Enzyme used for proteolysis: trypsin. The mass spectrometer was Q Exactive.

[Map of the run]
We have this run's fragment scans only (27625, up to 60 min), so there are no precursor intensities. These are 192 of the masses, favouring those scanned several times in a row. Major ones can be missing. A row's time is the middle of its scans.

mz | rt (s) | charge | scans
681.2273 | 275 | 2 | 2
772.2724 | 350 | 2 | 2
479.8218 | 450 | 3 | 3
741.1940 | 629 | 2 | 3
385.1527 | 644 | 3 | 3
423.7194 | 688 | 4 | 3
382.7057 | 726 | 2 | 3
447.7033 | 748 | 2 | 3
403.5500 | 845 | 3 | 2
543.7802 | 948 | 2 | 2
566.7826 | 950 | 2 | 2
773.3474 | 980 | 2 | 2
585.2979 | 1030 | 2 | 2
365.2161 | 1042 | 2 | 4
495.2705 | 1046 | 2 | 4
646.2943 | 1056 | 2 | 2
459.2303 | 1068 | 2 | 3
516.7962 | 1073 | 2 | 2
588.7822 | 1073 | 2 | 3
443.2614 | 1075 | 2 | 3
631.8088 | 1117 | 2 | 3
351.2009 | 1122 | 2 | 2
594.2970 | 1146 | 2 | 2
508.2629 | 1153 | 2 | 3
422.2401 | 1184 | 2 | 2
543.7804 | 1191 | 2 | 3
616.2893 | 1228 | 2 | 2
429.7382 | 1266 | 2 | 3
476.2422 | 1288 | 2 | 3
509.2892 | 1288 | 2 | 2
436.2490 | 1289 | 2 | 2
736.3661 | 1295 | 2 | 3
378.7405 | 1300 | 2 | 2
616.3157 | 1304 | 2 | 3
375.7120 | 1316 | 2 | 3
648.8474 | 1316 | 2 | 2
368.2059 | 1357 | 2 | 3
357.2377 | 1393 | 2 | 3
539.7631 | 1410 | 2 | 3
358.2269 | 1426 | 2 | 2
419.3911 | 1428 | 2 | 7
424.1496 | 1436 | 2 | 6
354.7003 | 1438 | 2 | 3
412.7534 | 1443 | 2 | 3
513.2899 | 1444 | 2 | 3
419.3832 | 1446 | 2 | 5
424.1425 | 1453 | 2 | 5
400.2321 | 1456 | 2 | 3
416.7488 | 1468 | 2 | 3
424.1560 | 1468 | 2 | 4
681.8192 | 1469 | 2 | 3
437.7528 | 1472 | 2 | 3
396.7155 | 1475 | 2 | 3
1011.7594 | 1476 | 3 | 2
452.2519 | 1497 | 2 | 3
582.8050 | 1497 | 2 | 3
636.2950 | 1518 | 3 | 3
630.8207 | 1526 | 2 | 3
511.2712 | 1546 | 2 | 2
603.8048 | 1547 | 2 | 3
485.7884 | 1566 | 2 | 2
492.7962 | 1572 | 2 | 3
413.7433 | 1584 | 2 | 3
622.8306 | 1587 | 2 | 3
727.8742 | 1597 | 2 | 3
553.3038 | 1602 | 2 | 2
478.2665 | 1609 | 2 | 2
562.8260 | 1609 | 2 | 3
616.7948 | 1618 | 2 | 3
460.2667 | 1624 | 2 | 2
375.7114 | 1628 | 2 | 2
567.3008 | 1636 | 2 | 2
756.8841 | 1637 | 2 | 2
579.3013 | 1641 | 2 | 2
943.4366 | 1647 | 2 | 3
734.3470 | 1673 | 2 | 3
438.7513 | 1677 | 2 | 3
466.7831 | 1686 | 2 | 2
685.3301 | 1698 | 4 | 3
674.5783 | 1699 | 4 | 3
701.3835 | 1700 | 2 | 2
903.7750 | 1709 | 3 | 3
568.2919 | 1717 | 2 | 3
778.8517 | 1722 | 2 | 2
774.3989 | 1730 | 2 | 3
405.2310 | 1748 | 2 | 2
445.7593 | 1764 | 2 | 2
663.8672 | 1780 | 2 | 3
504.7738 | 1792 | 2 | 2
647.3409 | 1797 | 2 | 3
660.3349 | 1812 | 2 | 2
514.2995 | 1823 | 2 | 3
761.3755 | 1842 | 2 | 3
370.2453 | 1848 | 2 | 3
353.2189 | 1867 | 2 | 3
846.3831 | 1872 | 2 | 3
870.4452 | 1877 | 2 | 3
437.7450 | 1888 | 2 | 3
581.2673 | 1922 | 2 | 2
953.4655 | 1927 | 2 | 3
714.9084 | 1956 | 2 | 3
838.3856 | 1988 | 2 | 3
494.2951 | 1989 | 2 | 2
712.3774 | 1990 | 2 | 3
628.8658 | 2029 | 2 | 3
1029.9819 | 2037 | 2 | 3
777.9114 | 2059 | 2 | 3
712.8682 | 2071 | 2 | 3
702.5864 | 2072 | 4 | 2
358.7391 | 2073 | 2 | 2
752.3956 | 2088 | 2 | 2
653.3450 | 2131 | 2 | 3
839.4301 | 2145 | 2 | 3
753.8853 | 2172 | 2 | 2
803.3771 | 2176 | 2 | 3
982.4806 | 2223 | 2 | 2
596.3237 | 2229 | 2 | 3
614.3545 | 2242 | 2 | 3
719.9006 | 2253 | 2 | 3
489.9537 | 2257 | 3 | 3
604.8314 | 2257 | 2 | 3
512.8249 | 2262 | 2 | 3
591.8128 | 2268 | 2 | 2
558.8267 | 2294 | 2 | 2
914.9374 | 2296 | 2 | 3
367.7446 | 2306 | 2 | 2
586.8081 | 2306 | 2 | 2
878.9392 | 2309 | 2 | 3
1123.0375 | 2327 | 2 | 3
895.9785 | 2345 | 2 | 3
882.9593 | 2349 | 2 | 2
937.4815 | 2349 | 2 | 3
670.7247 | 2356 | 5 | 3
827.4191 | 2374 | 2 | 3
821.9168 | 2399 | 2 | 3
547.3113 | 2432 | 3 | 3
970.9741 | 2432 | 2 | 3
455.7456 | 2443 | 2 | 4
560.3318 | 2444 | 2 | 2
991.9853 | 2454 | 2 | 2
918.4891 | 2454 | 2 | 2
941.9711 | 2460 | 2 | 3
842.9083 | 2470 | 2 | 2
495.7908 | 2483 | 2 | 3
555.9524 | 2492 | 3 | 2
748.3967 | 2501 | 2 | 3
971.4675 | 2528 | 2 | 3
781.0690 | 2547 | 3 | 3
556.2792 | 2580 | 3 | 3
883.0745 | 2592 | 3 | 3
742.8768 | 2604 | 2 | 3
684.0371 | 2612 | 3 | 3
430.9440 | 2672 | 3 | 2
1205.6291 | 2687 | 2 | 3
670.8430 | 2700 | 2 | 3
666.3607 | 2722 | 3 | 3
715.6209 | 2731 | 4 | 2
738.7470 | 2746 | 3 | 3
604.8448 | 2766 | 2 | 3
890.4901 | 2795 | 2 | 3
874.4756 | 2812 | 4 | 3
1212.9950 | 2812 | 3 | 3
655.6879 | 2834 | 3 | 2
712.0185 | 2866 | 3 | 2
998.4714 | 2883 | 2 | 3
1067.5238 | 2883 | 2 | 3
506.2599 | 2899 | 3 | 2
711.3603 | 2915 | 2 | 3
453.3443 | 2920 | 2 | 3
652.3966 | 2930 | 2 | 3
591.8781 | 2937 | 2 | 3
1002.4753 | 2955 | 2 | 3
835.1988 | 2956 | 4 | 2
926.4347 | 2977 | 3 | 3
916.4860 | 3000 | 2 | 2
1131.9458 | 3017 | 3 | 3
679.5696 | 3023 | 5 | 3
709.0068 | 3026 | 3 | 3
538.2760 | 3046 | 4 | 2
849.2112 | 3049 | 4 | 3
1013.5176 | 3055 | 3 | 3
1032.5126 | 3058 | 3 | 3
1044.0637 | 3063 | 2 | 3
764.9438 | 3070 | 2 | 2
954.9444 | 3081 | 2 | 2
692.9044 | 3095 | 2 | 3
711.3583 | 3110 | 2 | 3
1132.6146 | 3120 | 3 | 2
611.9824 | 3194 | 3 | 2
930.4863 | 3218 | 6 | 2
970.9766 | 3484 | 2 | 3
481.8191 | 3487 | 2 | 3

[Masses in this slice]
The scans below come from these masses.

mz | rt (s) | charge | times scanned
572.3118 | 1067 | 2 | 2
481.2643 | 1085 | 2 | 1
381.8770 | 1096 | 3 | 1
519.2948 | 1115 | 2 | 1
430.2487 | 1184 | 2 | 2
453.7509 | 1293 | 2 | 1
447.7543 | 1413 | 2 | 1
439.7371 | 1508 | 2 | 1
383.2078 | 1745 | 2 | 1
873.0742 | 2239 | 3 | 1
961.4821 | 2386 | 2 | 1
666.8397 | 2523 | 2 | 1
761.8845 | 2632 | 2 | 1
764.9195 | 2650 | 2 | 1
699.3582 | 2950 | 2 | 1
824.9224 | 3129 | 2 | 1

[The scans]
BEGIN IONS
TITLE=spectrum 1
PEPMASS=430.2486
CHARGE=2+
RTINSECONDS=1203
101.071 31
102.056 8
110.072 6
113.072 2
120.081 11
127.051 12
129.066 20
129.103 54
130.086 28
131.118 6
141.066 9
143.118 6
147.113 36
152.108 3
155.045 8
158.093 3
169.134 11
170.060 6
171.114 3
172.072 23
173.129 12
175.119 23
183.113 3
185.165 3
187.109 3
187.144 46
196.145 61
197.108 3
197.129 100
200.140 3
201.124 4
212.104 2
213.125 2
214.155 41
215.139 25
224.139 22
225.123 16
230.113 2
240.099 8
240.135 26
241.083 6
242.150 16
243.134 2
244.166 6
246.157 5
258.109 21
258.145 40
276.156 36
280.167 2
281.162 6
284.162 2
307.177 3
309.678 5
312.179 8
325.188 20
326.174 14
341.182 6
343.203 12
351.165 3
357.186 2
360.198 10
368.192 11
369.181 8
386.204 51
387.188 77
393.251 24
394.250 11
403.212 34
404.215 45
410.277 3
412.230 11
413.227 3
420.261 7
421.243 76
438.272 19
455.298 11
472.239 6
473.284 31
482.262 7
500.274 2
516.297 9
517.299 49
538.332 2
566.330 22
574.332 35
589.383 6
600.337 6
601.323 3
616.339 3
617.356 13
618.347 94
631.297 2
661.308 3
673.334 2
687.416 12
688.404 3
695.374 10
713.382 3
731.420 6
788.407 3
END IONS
Peptide call: QLTLQEK 0.99
Fragment matches: {"a1": 101.071, "imm. E": 102.056, "y1-H2O": 129.103, "y1-NH3": 130.086, "y1": 147.113, "int LT-CO": 187.144, "int LT-H2O": 197.129, "a2": 214.155, "int LT": 215.139, "b2-H2O": 224.139, "b2-NH3": 225.123, "int QE-CO": 230.113, "int QE-H2O": 240.099, "b2": 242.150, "int QE": 258.109, "y2-H2O": 258.145, "y2": 276.156, "y5^2+": 309.678, "b3-H2O": 325.188, "b3-NH3": 326.174, "y3-H2O": 386.204, "y3-NH3": 387.188, "y3": 404.215, "precursor-H2O^2+": 421.243, "b4-H2O": 438.272, "int TLQE": 472.239, "y4-NH3": 500.274, "y4": 517.299, "b5-H2O": 566.330, "y5-H2O": 600.337, "y5-NH3": 601.323, "y5": 618.347, "b6-H2O": 695.374, "b6": 713.382}

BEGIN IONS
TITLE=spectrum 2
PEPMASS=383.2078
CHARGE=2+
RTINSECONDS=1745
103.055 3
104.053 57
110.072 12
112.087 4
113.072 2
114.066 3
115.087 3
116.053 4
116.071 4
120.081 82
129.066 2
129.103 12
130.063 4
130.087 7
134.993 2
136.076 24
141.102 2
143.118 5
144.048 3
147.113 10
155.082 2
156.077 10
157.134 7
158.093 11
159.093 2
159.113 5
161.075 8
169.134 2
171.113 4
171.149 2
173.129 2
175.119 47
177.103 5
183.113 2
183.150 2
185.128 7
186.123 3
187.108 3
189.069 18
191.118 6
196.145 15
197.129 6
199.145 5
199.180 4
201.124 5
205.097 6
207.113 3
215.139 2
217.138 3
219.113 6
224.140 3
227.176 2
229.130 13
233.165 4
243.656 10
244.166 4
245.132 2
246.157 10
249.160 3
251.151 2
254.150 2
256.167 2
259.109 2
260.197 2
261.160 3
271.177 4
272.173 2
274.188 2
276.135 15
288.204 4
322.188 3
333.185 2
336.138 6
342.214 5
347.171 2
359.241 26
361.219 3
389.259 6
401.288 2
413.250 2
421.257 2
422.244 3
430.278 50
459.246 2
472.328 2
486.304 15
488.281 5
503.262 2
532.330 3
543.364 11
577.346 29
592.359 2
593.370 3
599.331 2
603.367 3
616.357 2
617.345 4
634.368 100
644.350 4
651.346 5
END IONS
Peptide call: MGFAIAR 0.99
Fragment matches: {"imm. M": 104.053, "imm. R-NH3": 112.087, "imm. F": 120.081, "int AI-CO": 157.134, "y1-NH3": 158.093, "a2": 161.075, "y1": 175.119, "int GF-CO": 177.103, "int AI": 185.128, "b2": 189.069, "int FA-CO": 191.118, "int GF": 205.097, "int FA": 219.113, "y2-NH3": 229.130, "y2": 246.157, "int AIA": 256.167, "int GFA": 276.135, "b3": 336.138, "y3-NH3": 342.214, "y3": 359.241, "y4-NH3": 413.250, "y4": 430.278, "y5": 577.346, "y6-NH3": 617.345, "y6": 634.368}

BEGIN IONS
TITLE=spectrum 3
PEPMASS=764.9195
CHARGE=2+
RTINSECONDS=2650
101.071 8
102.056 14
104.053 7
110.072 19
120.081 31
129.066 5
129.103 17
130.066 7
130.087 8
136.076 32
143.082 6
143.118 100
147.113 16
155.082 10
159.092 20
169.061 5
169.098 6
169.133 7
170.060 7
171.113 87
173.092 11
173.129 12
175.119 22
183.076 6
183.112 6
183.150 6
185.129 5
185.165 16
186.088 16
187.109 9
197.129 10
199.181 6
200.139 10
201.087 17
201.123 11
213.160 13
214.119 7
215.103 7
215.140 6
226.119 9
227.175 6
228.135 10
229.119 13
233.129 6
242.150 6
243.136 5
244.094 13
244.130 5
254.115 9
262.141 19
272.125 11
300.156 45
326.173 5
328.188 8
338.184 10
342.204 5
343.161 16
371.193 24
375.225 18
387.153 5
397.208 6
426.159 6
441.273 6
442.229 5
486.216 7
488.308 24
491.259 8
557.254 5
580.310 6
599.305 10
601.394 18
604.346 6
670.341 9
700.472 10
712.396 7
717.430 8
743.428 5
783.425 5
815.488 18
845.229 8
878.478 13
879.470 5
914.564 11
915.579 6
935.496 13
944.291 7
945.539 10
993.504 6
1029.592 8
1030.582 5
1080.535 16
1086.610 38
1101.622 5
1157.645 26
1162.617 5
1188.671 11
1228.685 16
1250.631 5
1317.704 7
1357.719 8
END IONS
Peptide call: AVEAAGDVDVLLLDK with an M+1 precursor 0.90
Fragment matches: {"int AG-CO": 101.071, "imm. E": 102.056, "int AG": 129.066, "y1-H2O": 129.103, "y1-NH3": 130.087, "int AA": 143.082, "a2": 143.118, "y1": 147.113, "b2": 171.113, "int EA-CO": 173.092, "int EA-H2O": 183.076, "int VL-CO": 185.165, "int DV-CO": 187.109, "int LL-CO": 199.181, "int EA": 201.087, "int VE-CO": 201.123, "int VL": 213.160, "int DV": 215.103, "int LL": 227.175, "int VE": 229.119, "int AGD": 244.094, "y2-H2O": 244.130, "int EAA-H2O": 254.115, "y2": 262.141, "int EAA": 272.125, "b3": 300.156, "int DVL": 328.188, "int LLD": 342.204, "int AGDV": 343.161, "b4": 371.193, "y3": 375.225, "int GDVD": 387.153, "int DVLL": 441.273, "b5": 442.229, "y4": 488.308, "y5": 601.394, "y6": 700.472, "y7": 815.488, "y8": 914.564, "y9": 1029.592, "y10": 1086.610, "y11": 1157.645, "y12": 1228.685, "y13": 1357.719}

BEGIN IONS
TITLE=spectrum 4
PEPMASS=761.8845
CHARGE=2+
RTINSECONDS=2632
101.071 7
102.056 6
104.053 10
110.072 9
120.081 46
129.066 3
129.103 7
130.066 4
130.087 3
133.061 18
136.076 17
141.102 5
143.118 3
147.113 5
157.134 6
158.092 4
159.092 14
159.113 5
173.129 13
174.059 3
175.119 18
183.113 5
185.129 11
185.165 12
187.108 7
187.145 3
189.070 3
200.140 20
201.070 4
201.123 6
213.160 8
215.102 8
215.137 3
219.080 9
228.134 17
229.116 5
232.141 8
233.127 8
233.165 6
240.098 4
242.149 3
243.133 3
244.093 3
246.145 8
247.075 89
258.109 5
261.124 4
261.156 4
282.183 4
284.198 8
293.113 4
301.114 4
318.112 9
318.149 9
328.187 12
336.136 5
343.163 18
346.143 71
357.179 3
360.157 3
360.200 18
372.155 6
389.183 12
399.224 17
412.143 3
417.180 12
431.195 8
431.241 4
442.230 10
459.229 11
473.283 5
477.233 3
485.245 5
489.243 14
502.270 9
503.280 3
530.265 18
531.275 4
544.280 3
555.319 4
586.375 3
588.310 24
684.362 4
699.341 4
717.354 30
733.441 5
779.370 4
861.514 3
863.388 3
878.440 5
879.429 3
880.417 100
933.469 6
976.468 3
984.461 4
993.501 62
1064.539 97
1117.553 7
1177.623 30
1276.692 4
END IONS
Peptide call: MDVIAIYEVEQGR 0.99
Fragment matches: {"imm. Q": 101.071, "imm. E": 102.056, "imm. M": 104.053, "imm. Y": 136.076, "int IA-CO": 157.134, "y1-NH3": 158.092, "y1": 175.119, "int IA": 185.129, "int VI-CO": 185.165, "int DV-CO": 187.108, "int EV-CO": 201.123, "int VI": 213.160, "int DV": 215.102, "a2": 219.080, "int EV": 229.116, "y2": 232.141, "int EQ-H2O": 240.098, "b2": 247.075, "int EQ": 258.109, "int VIA": 284.198, "int YE": 293.113, "a3": 318.149, "int DVI": 328.187, "b3": 346.143, "int VEQ": 357.179, "y3": 360.200, "int DVIA": 399.224, "b4": 459.229, "int AIYE": 477.233, "y4": 489.243, "a5": 502.270, "b5": 530.265, "y5": 588.310, "y6-H2O": 699.341, "y6": 717.354, "y7-NH3": 863.388, "y7": 880.417, "y8-NH3": 976.468, "y8": 993.501, "y9": 1064.539, "y10": 1177.623, "y11": 1276.692}

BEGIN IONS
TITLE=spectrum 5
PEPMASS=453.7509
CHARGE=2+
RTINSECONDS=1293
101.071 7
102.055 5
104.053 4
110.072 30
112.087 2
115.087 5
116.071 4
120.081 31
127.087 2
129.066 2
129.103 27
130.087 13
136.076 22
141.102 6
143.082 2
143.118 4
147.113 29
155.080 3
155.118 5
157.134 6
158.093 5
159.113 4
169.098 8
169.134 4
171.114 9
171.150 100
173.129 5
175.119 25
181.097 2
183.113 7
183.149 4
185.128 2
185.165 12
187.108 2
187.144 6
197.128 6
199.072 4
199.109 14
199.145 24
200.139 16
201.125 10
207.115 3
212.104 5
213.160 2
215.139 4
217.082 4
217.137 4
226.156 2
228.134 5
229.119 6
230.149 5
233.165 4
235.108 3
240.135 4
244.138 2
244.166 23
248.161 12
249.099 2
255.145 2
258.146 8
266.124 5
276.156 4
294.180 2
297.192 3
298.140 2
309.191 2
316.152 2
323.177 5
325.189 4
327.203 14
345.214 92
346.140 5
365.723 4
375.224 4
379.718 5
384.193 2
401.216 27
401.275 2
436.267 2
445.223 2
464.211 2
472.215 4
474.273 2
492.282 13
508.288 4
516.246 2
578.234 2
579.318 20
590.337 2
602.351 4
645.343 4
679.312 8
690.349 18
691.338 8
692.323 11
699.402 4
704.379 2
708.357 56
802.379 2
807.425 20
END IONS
Peptide call: VVESFPTK 0.99
Fragment matches: {"imm. E": 102.055, "imm. F": 120.081, "y1-H2O": 129.103, "y1-NH3": 130.087, "y1": 147.113, "int PT-CO": 171.114, "a2": 171.150, "int PT-H2O": 181.097, "int ES-H2O": 199.072, "int PT": 199.109, "b2": 199.145, "int VE-CO": 201.125, "int SF-CO": 207.115, "int ES": 217.082, "int VE": 229.119, "y2-H2O": 230.149, "int SF": 235.108, "y2": 248.161, "int VES-H2O": 298.140, "int VES": 316.152, "y3-H2O": 327.203, "y3": 345.214, "y4-H2O": 474.273, "y4": 492.282, "y5": 579.318, "y6-H2O": 690.349, "y6": 708.357, "y7": 807.425}

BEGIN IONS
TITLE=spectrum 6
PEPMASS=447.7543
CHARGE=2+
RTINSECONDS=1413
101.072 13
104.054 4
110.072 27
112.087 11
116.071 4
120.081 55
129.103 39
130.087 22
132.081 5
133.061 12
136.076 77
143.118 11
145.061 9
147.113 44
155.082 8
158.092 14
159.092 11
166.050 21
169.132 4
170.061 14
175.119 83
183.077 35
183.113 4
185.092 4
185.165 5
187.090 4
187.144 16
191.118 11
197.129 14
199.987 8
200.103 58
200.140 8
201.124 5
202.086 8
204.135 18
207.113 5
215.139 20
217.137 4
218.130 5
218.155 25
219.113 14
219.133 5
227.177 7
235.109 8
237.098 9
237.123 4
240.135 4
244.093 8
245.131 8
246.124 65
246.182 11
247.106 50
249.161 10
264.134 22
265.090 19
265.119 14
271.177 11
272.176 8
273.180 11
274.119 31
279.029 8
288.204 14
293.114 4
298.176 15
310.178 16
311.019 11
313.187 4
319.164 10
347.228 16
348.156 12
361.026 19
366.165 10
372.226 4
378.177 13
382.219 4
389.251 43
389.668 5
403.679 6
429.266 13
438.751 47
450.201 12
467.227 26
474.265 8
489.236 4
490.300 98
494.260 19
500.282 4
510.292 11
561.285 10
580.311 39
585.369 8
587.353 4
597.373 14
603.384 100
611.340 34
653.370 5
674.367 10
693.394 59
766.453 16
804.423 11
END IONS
Peptide call: QYLTTIR 0.90
Fragment matches: {"a1": 101.072, "imm. R-NH3": 112.087, "imm. Y": 136.076, "y1-NH3": 158.092, "y1": 175.119, "a2": 264.134, "y2-NH3": 271.177, "b2-H2O": 274.119, "y2": 288.204, "y3-NH3": 372.226, "y3": 389.251, "precursor-H2O^2+": 438.751, "b4-NH3": 489.236, "y4": 490.300, "y5-H2O": 585.369, "y5": 603.384, "y6": 766.453}

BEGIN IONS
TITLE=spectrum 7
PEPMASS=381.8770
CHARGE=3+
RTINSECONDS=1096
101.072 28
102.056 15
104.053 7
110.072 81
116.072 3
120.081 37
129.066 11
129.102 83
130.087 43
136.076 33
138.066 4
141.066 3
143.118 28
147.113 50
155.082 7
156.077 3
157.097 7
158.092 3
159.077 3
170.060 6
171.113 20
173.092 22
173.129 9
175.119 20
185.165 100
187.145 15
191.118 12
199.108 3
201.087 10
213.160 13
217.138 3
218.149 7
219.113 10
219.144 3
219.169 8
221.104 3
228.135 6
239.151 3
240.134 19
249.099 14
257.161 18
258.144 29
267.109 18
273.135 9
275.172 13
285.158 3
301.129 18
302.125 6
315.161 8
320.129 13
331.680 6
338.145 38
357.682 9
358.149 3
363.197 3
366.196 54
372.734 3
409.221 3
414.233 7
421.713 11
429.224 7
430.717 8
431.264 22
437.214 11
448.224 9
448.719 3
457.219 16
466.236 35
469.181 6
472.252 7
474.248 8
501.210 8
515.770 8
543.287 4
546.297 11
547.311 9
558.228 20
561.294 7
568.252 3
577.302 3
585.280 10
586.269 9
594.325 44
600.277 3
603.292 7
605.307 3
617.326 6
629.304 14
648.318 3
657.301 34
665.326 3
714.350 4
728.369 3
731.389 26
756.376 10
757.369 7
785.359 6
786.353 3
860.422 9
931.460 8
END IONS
Peptide call: LVAEHYGVQK 0.99
Fragment matches: {"imm. Q": 101.072, "imm. E": 102.056, "imm. H": 110.072, "y1-H2O": 129.102, "y1-NH3": 130.087, "imm. Y": 136.076, "int VA-CO": 143.118, "y1": 147.113, "int GV": 157.097, "int VA": 171.113, "int AE-CO": 173.092, "a2": 185.165, "int AE": 201.087, "b2": 213.160, "int VQ": 228.135, "int EH-H2O": 249.099, "y2-H2O": 257.161, "y2-NH3": 258.144, "int EH": 267.109, "int HY-CO": 273.135, "y2": 275.172, "int GVQ": 285.158, "int HY": 301.129, "int AEH": 338.145, "y6-NH3^2+": 357.682, "int HYG": 358.149, "y6^2+": 366.196, "y4-NH3": 414.233, "y7-H2O^2+": 421.713, "y7^2+": 430.717, "y4": 431.264, "int VAEH": 437.214, "int HYGV": 457.219, "y8^2+": 466.236, "int AEHY": 501.210, "y9^2+": 515.770, "y5-NH3": 577.302, "y5": 594.325, "y6": 731.389, "y7": 860.422, "y8": 931.460}

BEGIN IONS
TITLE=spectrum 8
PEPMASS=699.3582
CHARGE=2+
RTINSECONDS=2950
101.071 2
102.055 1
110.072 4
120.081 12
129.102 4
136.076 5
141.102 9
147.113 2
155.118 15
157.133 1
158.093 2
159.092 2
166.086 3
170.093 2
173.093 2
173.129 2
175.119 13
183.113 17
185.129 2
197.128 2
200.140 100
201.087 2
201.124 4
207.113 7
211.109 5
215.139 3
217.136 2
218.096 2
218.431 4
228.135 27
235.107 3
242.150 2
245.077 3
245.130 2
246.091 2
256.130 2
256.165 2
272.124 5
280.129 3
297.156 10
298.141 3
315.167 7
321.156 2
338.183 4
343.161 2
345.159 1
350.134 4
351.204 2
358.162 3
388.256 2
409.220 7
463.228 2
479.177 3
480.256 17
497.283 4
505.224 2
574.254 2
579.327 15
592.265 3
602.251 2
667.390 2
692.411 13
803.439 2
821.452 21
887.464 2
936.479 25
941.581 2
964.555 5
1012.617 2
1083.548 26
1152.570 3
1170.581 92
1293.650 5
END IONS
Peptide call: NISFDELVAAYR 0.99
Fragment matches: {"imm. E": 102.055, "imm. F": 120.081, "imm. Y": 136.076, "y1-NH3": 158.093, "int IS-CO": 173.129, "y1": 175.119, "int IS-H2O": 183.113, "a2": 200.140, "int IS": 201.124, "int SF-CO": 207.113, "b2-NH3": 211.109, "b2": 228.135, "int SF": 235.107, "int VAA": 242.150, "int DE": 245.077, "b3-H2O": 297.156, "b3-NH3": 298.141, "b3": 315.167, "y2-NH3": 321.156, "y2": 338.183, "int SFD": 350.134, "int DEL": 358.162, "y3": 409.220, "y4-NH3": 463.228, "int SFDE": 479.177, "y4": 480.256, "y5": 579.327, "y6": 692.411, "y7-H2O": 803.439, "y7": 821.452, "y8": 936.479, "y9": 1083.548, "y10-H2O": 1152.570, "y10": 1170.581}
Further peaks fit a co-eluting peptide: EAALAAAAQLVALGK (2+, m/z 698.91): y1 147.113, b2 201.087, b3 272.124, y4 388.256, y10 941.581, y11 1012.617

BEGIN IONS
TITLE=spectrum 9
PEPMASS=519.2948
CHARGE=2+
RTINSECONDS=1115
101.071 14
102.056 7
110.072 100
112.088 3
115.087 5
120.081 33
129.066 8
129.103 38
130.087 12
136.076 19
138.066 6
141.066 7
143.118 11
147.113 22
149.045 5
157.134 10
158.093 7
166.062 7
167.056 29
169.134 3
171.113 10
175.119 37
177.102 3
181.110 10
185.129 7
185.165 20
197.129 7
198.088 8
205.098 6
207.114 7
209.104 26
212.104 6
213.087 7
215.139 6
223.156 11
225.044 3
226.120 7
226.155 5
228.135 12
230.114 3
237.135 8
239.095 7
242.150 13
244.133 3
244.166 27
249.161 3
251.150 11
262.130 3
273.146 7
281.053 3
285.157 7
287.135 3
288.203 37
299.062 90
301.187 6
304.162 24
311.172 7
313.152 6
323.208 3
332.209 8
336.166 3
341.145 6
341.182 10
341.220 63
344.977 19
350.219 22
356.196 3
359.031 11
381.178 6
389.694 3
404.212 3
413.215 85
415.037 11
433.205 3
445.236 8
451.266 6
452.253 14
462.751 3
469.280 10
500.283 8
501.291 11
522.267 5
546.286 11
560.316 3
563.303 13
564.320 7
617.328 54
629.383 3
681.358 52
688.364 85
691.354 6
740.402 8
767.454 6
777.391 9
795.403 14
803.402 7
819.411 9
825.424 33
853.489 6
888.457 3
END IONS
Peptide call: LVHAALEER 0.99
Fragment matches: {"imm. E": 102.056, "imm. H": 110.072, "imm. R-NH3": 112.088, "y1-NH3": 158.093, "y1": 175.119, "a2": 185.165, "y2-NH3": 287.135, "y2": 304.162, "b3-H2O": 332.209, "b3": 350.219, "y7-H2O^2+": 404.212, "y7^2+": 413.215, "y3": 433.205, "y8^2+": 462.751, "y4": 546.286, "y5": 617.328, "y6": 688.364, "y7": 825.424}

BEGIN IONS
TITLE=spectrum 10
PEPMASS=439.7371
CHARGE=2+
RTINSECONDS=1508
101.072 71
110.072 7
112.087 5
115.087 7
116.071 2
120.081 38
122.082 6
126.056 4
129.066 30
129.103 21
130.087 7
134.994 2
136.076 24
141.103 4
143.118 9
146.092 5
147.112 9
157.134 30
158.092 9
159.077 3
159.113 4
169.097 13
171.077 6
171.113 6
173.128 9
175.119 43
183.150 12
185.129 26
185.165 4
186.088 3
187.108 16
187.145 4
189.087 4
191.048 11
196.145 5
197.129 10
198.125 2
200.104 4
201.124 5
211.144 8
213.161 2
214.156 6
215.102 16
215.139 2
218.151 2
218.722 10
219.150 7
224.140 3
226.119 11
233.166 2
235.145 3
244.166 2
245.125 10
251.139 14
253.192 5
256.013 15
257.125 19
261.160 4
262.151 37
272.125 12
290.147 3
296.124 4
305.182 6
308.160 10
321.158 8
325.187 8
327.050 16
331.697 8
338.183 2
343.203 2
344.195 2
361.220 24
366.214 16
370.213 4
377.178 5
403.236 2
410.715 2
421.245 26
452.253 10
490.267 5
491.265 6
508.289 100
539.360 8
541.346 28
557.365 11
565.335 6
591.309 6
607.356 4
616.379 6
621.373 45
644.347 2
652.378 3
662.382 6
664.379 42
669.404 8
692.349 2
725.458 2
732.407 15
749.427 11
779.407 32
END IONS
Peptide call: VDGVGLYR 0.90
Fragment matches: {"imm. R-NH3": 112.087, "imm. Y": 136.076, "y1-NH3": 158.092, "y1": 175.119, "a2": 187.108, "b2": 215.102, "b3": 272.125, "y2-NH3": 321.158, "y2": 338.183, "y4-NH3": 491.265, "y4": 508.289, "y5": 607.356, "y6": 664.379, "y7": 779.407}

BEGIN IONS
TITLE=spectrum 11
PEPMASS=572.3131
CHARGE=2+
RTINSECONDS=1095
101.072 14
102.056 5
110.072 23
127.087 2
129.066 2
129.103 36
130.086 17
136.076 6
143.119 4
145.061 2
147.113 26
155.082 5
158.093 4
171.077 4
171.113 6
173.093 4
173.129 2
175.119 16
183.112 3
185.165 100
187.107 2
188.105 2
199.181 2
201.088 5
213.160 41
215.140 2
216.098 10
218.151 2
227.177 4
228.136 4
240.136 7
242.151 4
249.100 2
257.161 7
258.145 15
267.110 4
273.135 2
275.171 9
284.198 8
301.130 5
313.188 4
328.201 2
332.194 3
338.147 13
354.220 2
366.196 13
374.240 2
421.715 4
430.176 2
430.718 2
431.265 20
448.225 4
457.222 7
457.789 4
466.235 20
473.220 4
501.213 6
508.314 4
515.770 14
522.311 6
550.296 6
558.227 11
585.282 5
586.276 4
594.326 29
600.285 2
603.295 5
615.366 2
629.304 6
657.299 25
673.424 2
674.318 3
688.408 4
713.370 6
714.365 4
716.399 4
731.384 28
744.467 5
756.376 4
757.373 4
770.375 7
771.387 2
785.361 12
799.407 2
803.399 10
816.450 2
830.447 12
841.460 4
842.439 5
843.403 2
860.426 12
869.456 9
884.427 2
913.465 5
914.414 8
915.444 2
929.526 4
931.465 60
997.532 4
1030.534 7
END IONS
The same neutral mass as scan 7, at another charge and at about the same time. Shared peaks include that scan's y5, y6, y6^2+, y7, y7^2+, y8, y8^2+ and y9^2+.
Peptide call: LVAEHYGVQK 0.99
Fragment matches: {"imm. Q": 101.072, "imm. E": 102.056, "imm. H": 110.072, "y1-H2O": 129.103, "y1-NH3": 130.086, "imm. Y": 136.076, "int VA-CO": 143.119, "y1": 147.113, "int VA": 171.113, "int AE-CO": 173.093, "a2": 185.165, "int AE": 201.088, "b2": 213.160, "int VQ": 228.136, "int EH-H2O": 249.100, "y2-H2O": 257.161, "y2-NH3": 258.145, "int EH": 267.110, "int HY-CO": 273.135, "y2": 275.171, "b3": 284.198, "int HY": 301.130, "int AEH": 338.147, "y6^2+": 366.196, "y3": 374.240, "y7-H2O^2+": 421.715, "int EHY": 430.176, "y7^2+": 430.718, "y4": 431.265, "int HYGV": 457.222, "y8^2+": 466.235, "int AEHY": 501.213, "y9^2+": 515.770, "b5": 550.296, "y5": 594.326, "b6": 713.370, "y6-NH3": 714.365, "y6": 731.384, "b7": 770.375, "a8": 841.460, "y7-NH3": 843.403, "y7": 860.426, "b8": 869.456, "y8-H2O": 913.465, "y8": 931.465, "y9": 1030.534}

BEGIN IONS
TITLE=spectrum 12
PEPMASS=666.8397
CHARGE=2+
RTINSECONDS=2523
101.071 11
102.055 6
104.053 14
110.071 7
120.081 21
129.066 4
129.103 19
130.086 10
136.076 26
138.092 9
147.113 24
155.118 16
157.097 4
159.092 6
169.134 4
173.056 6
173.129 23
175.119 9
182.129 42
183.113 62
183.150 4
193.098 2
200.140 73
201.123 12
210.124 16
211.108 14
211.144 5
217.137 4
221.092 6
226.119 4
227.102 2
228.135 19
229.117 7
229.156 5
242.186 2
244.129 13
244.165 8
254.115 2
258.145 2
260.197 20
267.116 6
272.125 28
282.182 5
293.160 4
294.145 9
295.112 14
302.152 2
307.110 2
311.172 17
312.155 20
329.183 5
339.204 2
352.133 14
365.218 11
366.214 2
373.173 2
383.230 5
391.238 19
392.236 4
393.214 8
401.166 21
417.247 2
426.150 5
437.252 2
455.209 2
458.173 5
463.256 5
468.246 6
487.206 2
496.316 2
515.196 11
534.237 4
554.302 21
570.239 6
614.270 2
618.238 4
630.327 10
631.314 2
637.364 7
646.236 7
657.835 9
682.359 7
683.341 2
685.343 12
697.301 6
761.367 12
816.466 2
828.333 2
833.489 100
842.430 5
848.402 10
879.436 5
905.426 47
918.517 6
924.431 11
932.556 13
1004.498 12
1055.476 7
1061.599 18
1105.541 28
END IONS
Peptide call: QVTVGYMYMLK 0.99
Fragment matches: {"a1": 101.071, "imm. M": 104.053, "y1-H2O": 129.103, "y1-NH3": 130.086, "imm. Y": 136.076, "y1": 147.113, "int VG": 157.097, "int VT-CO": 173.129, "int VT-H2O": 183.113, "int GY-CO": 193.098, "a2": 200.140, "int VT": 201.123, "b2-H2O": 210.124, "b2-NH3": 211.108, "int GY": 221.092, "b2": 228.135, "y2-H2O": 242.186, "int TVG": 258.145, "y2": 260.197, "int YM-CO": 267.116, "int YM": 295.112, "b3-H2O": 311.172, "b3-NH3": 312.155, "b3": 329.183, "int GYM": 352.133, "y3": 391.238, "int MYM": 426.150, "int YMY": 458.173, "b5-NH3": 468.246, "int GYMY": 515.196, "y4": 554.302, "b6-H2O": 630.327, "b6-NH3": 631.314, "precursor-H2O^2+": 657.835, "y5": 685.343, "b7-H2O": 761.367, "y6": 848.402, "y7": 905.426, "b8-H2O": 924.431, "y8": 1004.498, "b9-H2O": 1055.476, "y9": 1105.541}

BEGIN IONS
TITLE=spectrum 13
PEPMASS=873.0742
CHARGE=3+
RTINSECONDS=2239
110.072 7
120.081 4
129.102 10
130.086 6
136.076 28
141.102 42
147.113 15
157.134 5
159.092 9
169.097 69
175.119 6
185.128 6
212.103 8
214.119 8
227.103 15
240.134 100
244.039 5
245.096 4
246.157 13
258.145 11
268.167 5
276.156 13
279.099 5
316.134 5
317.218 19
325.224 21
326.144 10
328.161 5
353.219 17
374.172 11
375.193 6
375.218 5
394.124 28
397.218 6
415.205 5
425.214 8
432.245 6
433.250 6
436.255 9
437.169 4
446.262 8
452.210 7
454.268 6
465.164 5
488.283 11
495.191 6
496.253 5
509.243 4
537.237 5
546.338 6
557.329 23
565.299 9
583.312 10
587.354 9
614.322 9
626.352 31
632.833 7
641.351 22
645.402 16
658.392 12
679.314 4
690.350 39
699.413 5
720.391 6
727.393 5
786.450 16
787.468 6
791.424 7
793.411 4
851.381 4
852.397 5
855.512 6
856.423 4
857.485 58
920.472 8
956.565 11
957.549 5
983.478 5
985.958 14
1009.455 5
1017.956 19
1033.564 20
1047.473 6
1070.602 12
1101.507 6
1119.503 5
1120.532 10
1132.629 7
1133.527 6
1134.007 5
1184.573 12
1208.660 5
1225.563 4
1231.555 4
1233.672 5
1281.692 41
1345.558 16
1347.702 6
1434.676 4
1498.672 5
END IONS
Peptide call: no confident match
Several fragments fit a peptide of similar m/z: YDDAPNNVAQAVIEAR (2+, m/z 873.43): y1 175.119, y2 246.157, b2 279.099, b3 394.124, b4 465.164, y4 488.283, y5 587.354, y6 658.392, y7 786.450, y8 857.485, y10 1070.602, y12 1281.692

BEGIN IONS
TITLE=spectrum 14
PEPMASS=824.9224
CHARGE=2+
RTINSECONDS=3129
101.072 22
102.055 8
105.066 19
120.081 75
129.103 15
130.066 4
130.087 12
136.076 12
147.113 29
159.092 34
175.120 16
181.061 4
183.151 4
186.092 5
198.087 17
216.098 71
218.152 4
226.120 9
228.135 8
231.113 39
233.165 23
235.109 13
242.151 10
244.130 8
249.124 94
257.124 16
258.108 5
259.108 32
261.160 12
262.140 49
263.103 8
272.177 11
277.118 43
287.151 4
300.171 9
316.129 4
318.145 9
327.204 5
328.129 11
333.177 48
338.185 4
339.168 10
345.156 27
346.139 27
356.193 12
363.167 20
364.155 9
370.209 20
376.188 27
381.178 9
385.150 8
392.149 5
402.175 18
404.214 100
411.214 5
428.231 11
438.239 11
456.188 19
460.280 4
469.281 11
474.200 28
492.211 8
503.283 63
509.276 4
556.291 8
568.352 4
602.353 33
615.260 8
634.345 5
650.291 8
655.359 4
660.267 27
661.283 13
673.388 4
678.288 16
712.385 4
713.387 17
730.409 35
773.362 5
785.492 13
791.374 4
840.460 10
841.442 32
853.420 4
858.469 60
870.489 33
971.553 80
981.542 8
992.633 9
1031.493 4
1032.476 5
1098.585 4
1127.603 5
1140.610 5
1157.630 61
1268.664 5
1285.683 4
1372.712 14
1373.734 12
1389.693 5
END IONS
Peptide call: EFSQWLQQVVAADK 0.99
Fragment matches: {"imm. Q": 101.072, "a1": 102.055, "imm. F": 120.081, "y1-H2O": 129.103, "y1-NH3": 130.087, "y1": 147.113, "imm. W": 159.092, "int SQ-H2O": 198.087, "int SQ": 216.098, "int QV": 228.135, "int FS": 235.109, "int LQ": 242.151, "y2-H2O": 244.130, "a2": 249.124, "int QQ": 257.124, "int AAD": 258.108, "b2-H2O": 259.108, "y2": 262.140, "int WL-CO": 272.177, "b2": 277.118, "int WL": 300.171, "int QVV": 327.204, "y3": 333.177, "int FSQ-H2O": 345.156, "b3-H2O": 346.139, "int QQV": 356.193, "int FSQ": 363.167, "int LQQ": 370.209, "int SQW": 402.175, "y4": 404.214, "int QWL": 428.231, "int LQQV": 469.281, "b4-H2O": 474.200, "b4": 492.211, "y5": 503.283, "int QWLQ": 556.291, "y6": 602.353, "y11-H2O^2+": 634.345, "a5": 650.291, "b5": 678.288, "y7-NH3": 713.387, "y7": 730.409, "b6-H2O": 773.362, "b6": 791.374, "y8-H2O": 840.460, "y8-NH3": 841.442, "y8": 858.469, "y9": 971.553, "y10-NH3": 1140.610, "y10": 1157.630, "y11-NH3": 1268.664, "y11": 1285.683, "y12": 1372.712}

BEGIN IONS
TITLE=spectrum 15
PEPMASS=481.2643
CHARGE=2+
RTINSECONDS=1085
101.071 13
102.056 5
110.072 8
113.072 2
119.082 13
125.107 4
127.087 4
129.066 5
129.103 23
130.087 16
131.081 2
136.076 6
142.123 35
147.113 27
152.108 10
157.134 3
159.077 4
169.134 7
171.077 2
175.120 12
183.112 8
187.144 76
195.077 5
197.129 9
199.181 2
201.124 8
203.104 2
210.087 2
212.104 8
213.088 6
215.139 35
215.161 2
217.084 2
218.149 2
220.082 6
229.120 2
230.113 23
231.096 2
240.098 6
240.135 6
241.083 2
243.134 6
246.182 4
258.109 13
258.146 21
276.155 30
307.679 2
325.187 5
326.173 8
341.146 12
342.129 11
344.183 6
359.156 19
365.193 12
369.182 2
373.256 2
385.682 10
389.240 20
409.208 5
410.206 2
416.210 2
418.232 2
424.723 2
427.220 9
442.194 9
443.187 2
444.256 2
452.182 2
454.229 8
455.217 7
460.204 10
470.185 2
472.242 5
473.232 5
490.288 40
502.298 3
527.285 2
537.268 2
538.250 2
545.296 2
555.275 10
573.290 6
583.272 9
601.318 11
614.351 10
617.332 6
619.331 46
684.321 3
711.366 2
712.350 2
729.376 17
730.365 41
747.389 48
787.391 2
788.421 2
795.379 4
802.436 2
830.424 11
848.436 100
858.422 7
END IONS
Peptide call: ITQETLEK 0.99
Fragment matches: {"imm. Q": 101.071, "imm. E": 102.056, "y1-H2O": 129.103, "y1-NH3": 130.087, "y1": 147.113, "a2": 187.144, "b2-H2O": 197.129, "int ET-CO": 203.104, "int TQ-H2O": 212.104, "int ET-H2O": 213.088, "b2": 215.139, "int TQ": 230.113, "int ET": 231.096, "int QE-H2O": 240.098, "int LE": 243.134, "int QE": 258.109, "y2-H2O": 258.146, "y2": 276.155, "b3-H2O": 325.187, "b3-NH3": 326.173, "int TQE-H2O": 341.146, "int ETL": 344.183, "int TQE": 359.156, "y6-H2O^2+": 365.193, "y3": 389.240, "y7-NH3^2+": 416.210, "y7^2+": 424.723, "b4-H2O": 454.229, "b4-NH3": 455.217, "int TQET": 460.204, "b4": 472.242, "y4": 490.288, "a5": 545.296, "b5-H2O": 555.275, "b5": 573.290, "y5-H2O": 601.318, "y5": 619.331, "y6-H2O": 729.376, "y6-NH3": 730.365, "y6": 747.389, "y7-H2O": 830.424, "y7": 848.436}

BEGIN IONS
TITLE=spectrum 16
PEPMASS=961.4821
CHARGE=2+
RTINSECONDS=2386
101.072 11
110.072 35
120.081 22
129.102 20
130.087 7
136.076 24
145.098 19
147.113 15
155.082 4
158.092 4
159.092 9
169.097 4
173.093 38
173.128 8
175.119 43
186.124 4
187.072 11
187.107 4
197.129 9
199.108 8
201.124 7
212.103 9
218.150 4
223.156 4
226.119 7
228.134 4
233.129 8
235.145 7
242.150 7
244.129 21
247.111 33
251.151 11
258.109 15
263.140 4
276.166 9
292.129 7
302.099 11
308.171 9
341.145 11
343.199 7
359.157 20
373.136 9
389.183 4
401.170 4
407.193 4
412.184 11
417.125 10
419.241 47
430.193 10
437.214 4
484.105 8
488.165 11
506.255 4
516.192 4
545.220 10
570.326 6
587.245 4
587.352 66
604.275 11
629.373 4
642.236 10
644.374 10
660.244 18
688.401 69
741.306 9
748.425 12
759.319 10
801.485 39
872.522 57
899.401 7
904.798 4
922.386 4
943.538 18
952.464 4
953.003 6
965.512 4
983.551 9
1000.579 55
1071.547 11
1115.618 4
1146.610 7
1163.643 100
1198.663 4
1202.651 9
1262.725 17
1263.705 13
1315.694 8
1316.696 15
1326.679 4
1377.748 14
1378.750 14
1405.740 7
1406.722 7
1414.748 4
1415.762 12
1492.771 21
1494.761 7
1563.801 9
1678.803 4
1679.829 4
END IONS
Peptide call: TAADADDVYQAITPTLTR 0.99
Fragment matches: {"imm. Q": 101.072, "imm. Y": 136.076, "a2": 145.098, "b2-H2O": 155.082, "y1-NH3": 158.092, "b2": 173.093, "y1": 175.119, "int AD": 187.072, "int TP": 199.108, "b3-H2O": 226.119, "int VY-CO": 235.145, "b3": 244.129, "int AAD": 258.109, "int VY": 263.140, "y2": 276.166, "int YQ": 292.129, "int DAD": 302.099, "b4-H2O": 341.145, "b4": 359.157, "int ADAD": 373.136, "int ADDV": 401.170, "b5-H2O": 412.184, "int DADD": 417.125, "b5": 430.193, "b6": 545.220, "y5-NH3": 570.326, "y5": 587.352, "b7-H2O": 642.236, "b7": 660.244, "y6": 688.401, "b8-H2O": 741.306, "b8": 759.319, "y7": 801.485, "y8": 872.522, "b9": 922.386, "precursor-H2O^2+": 952.464, "y9-NH3": 983.551, "y9": 1000.579, "y10-NH3": 1146.610, "y10": 1163.643, "y11": 1262.725, "y12": 1377.748, "y12 13C": 1378.750, "y13": 1492.771, "y14": 1563.801}

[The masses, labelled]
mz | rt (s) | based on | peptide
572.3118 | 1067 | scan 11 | LVAEHYGVQK
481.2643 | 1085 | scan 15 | ITQETLEK
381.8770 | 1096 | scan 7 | LVAEHYGVQK
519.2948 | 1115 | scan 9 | LVHAALEER
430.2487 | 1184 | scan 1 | QLTLQEK
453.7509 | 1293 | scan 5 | VVESFPTK
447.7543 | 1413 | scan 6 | QYLTTIR
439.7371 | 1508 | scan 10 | VDGVGLYR
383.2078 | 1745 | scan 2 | MGFAIAR
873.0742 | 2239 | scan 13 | unlabelled
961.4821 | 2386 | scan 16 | TAADADDVYQAITPTLTR
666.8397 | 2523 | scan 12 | QVTVGYMYMLK
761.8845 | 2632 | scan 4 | MDVIAIYEVEQGR
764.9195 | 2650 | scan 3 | AVEAAGDVDVLLLDK with an M+1 precursor
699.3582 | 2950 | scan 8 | NISFDELVAAYR
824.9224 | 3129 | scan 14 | EFSQWLQQVVAADK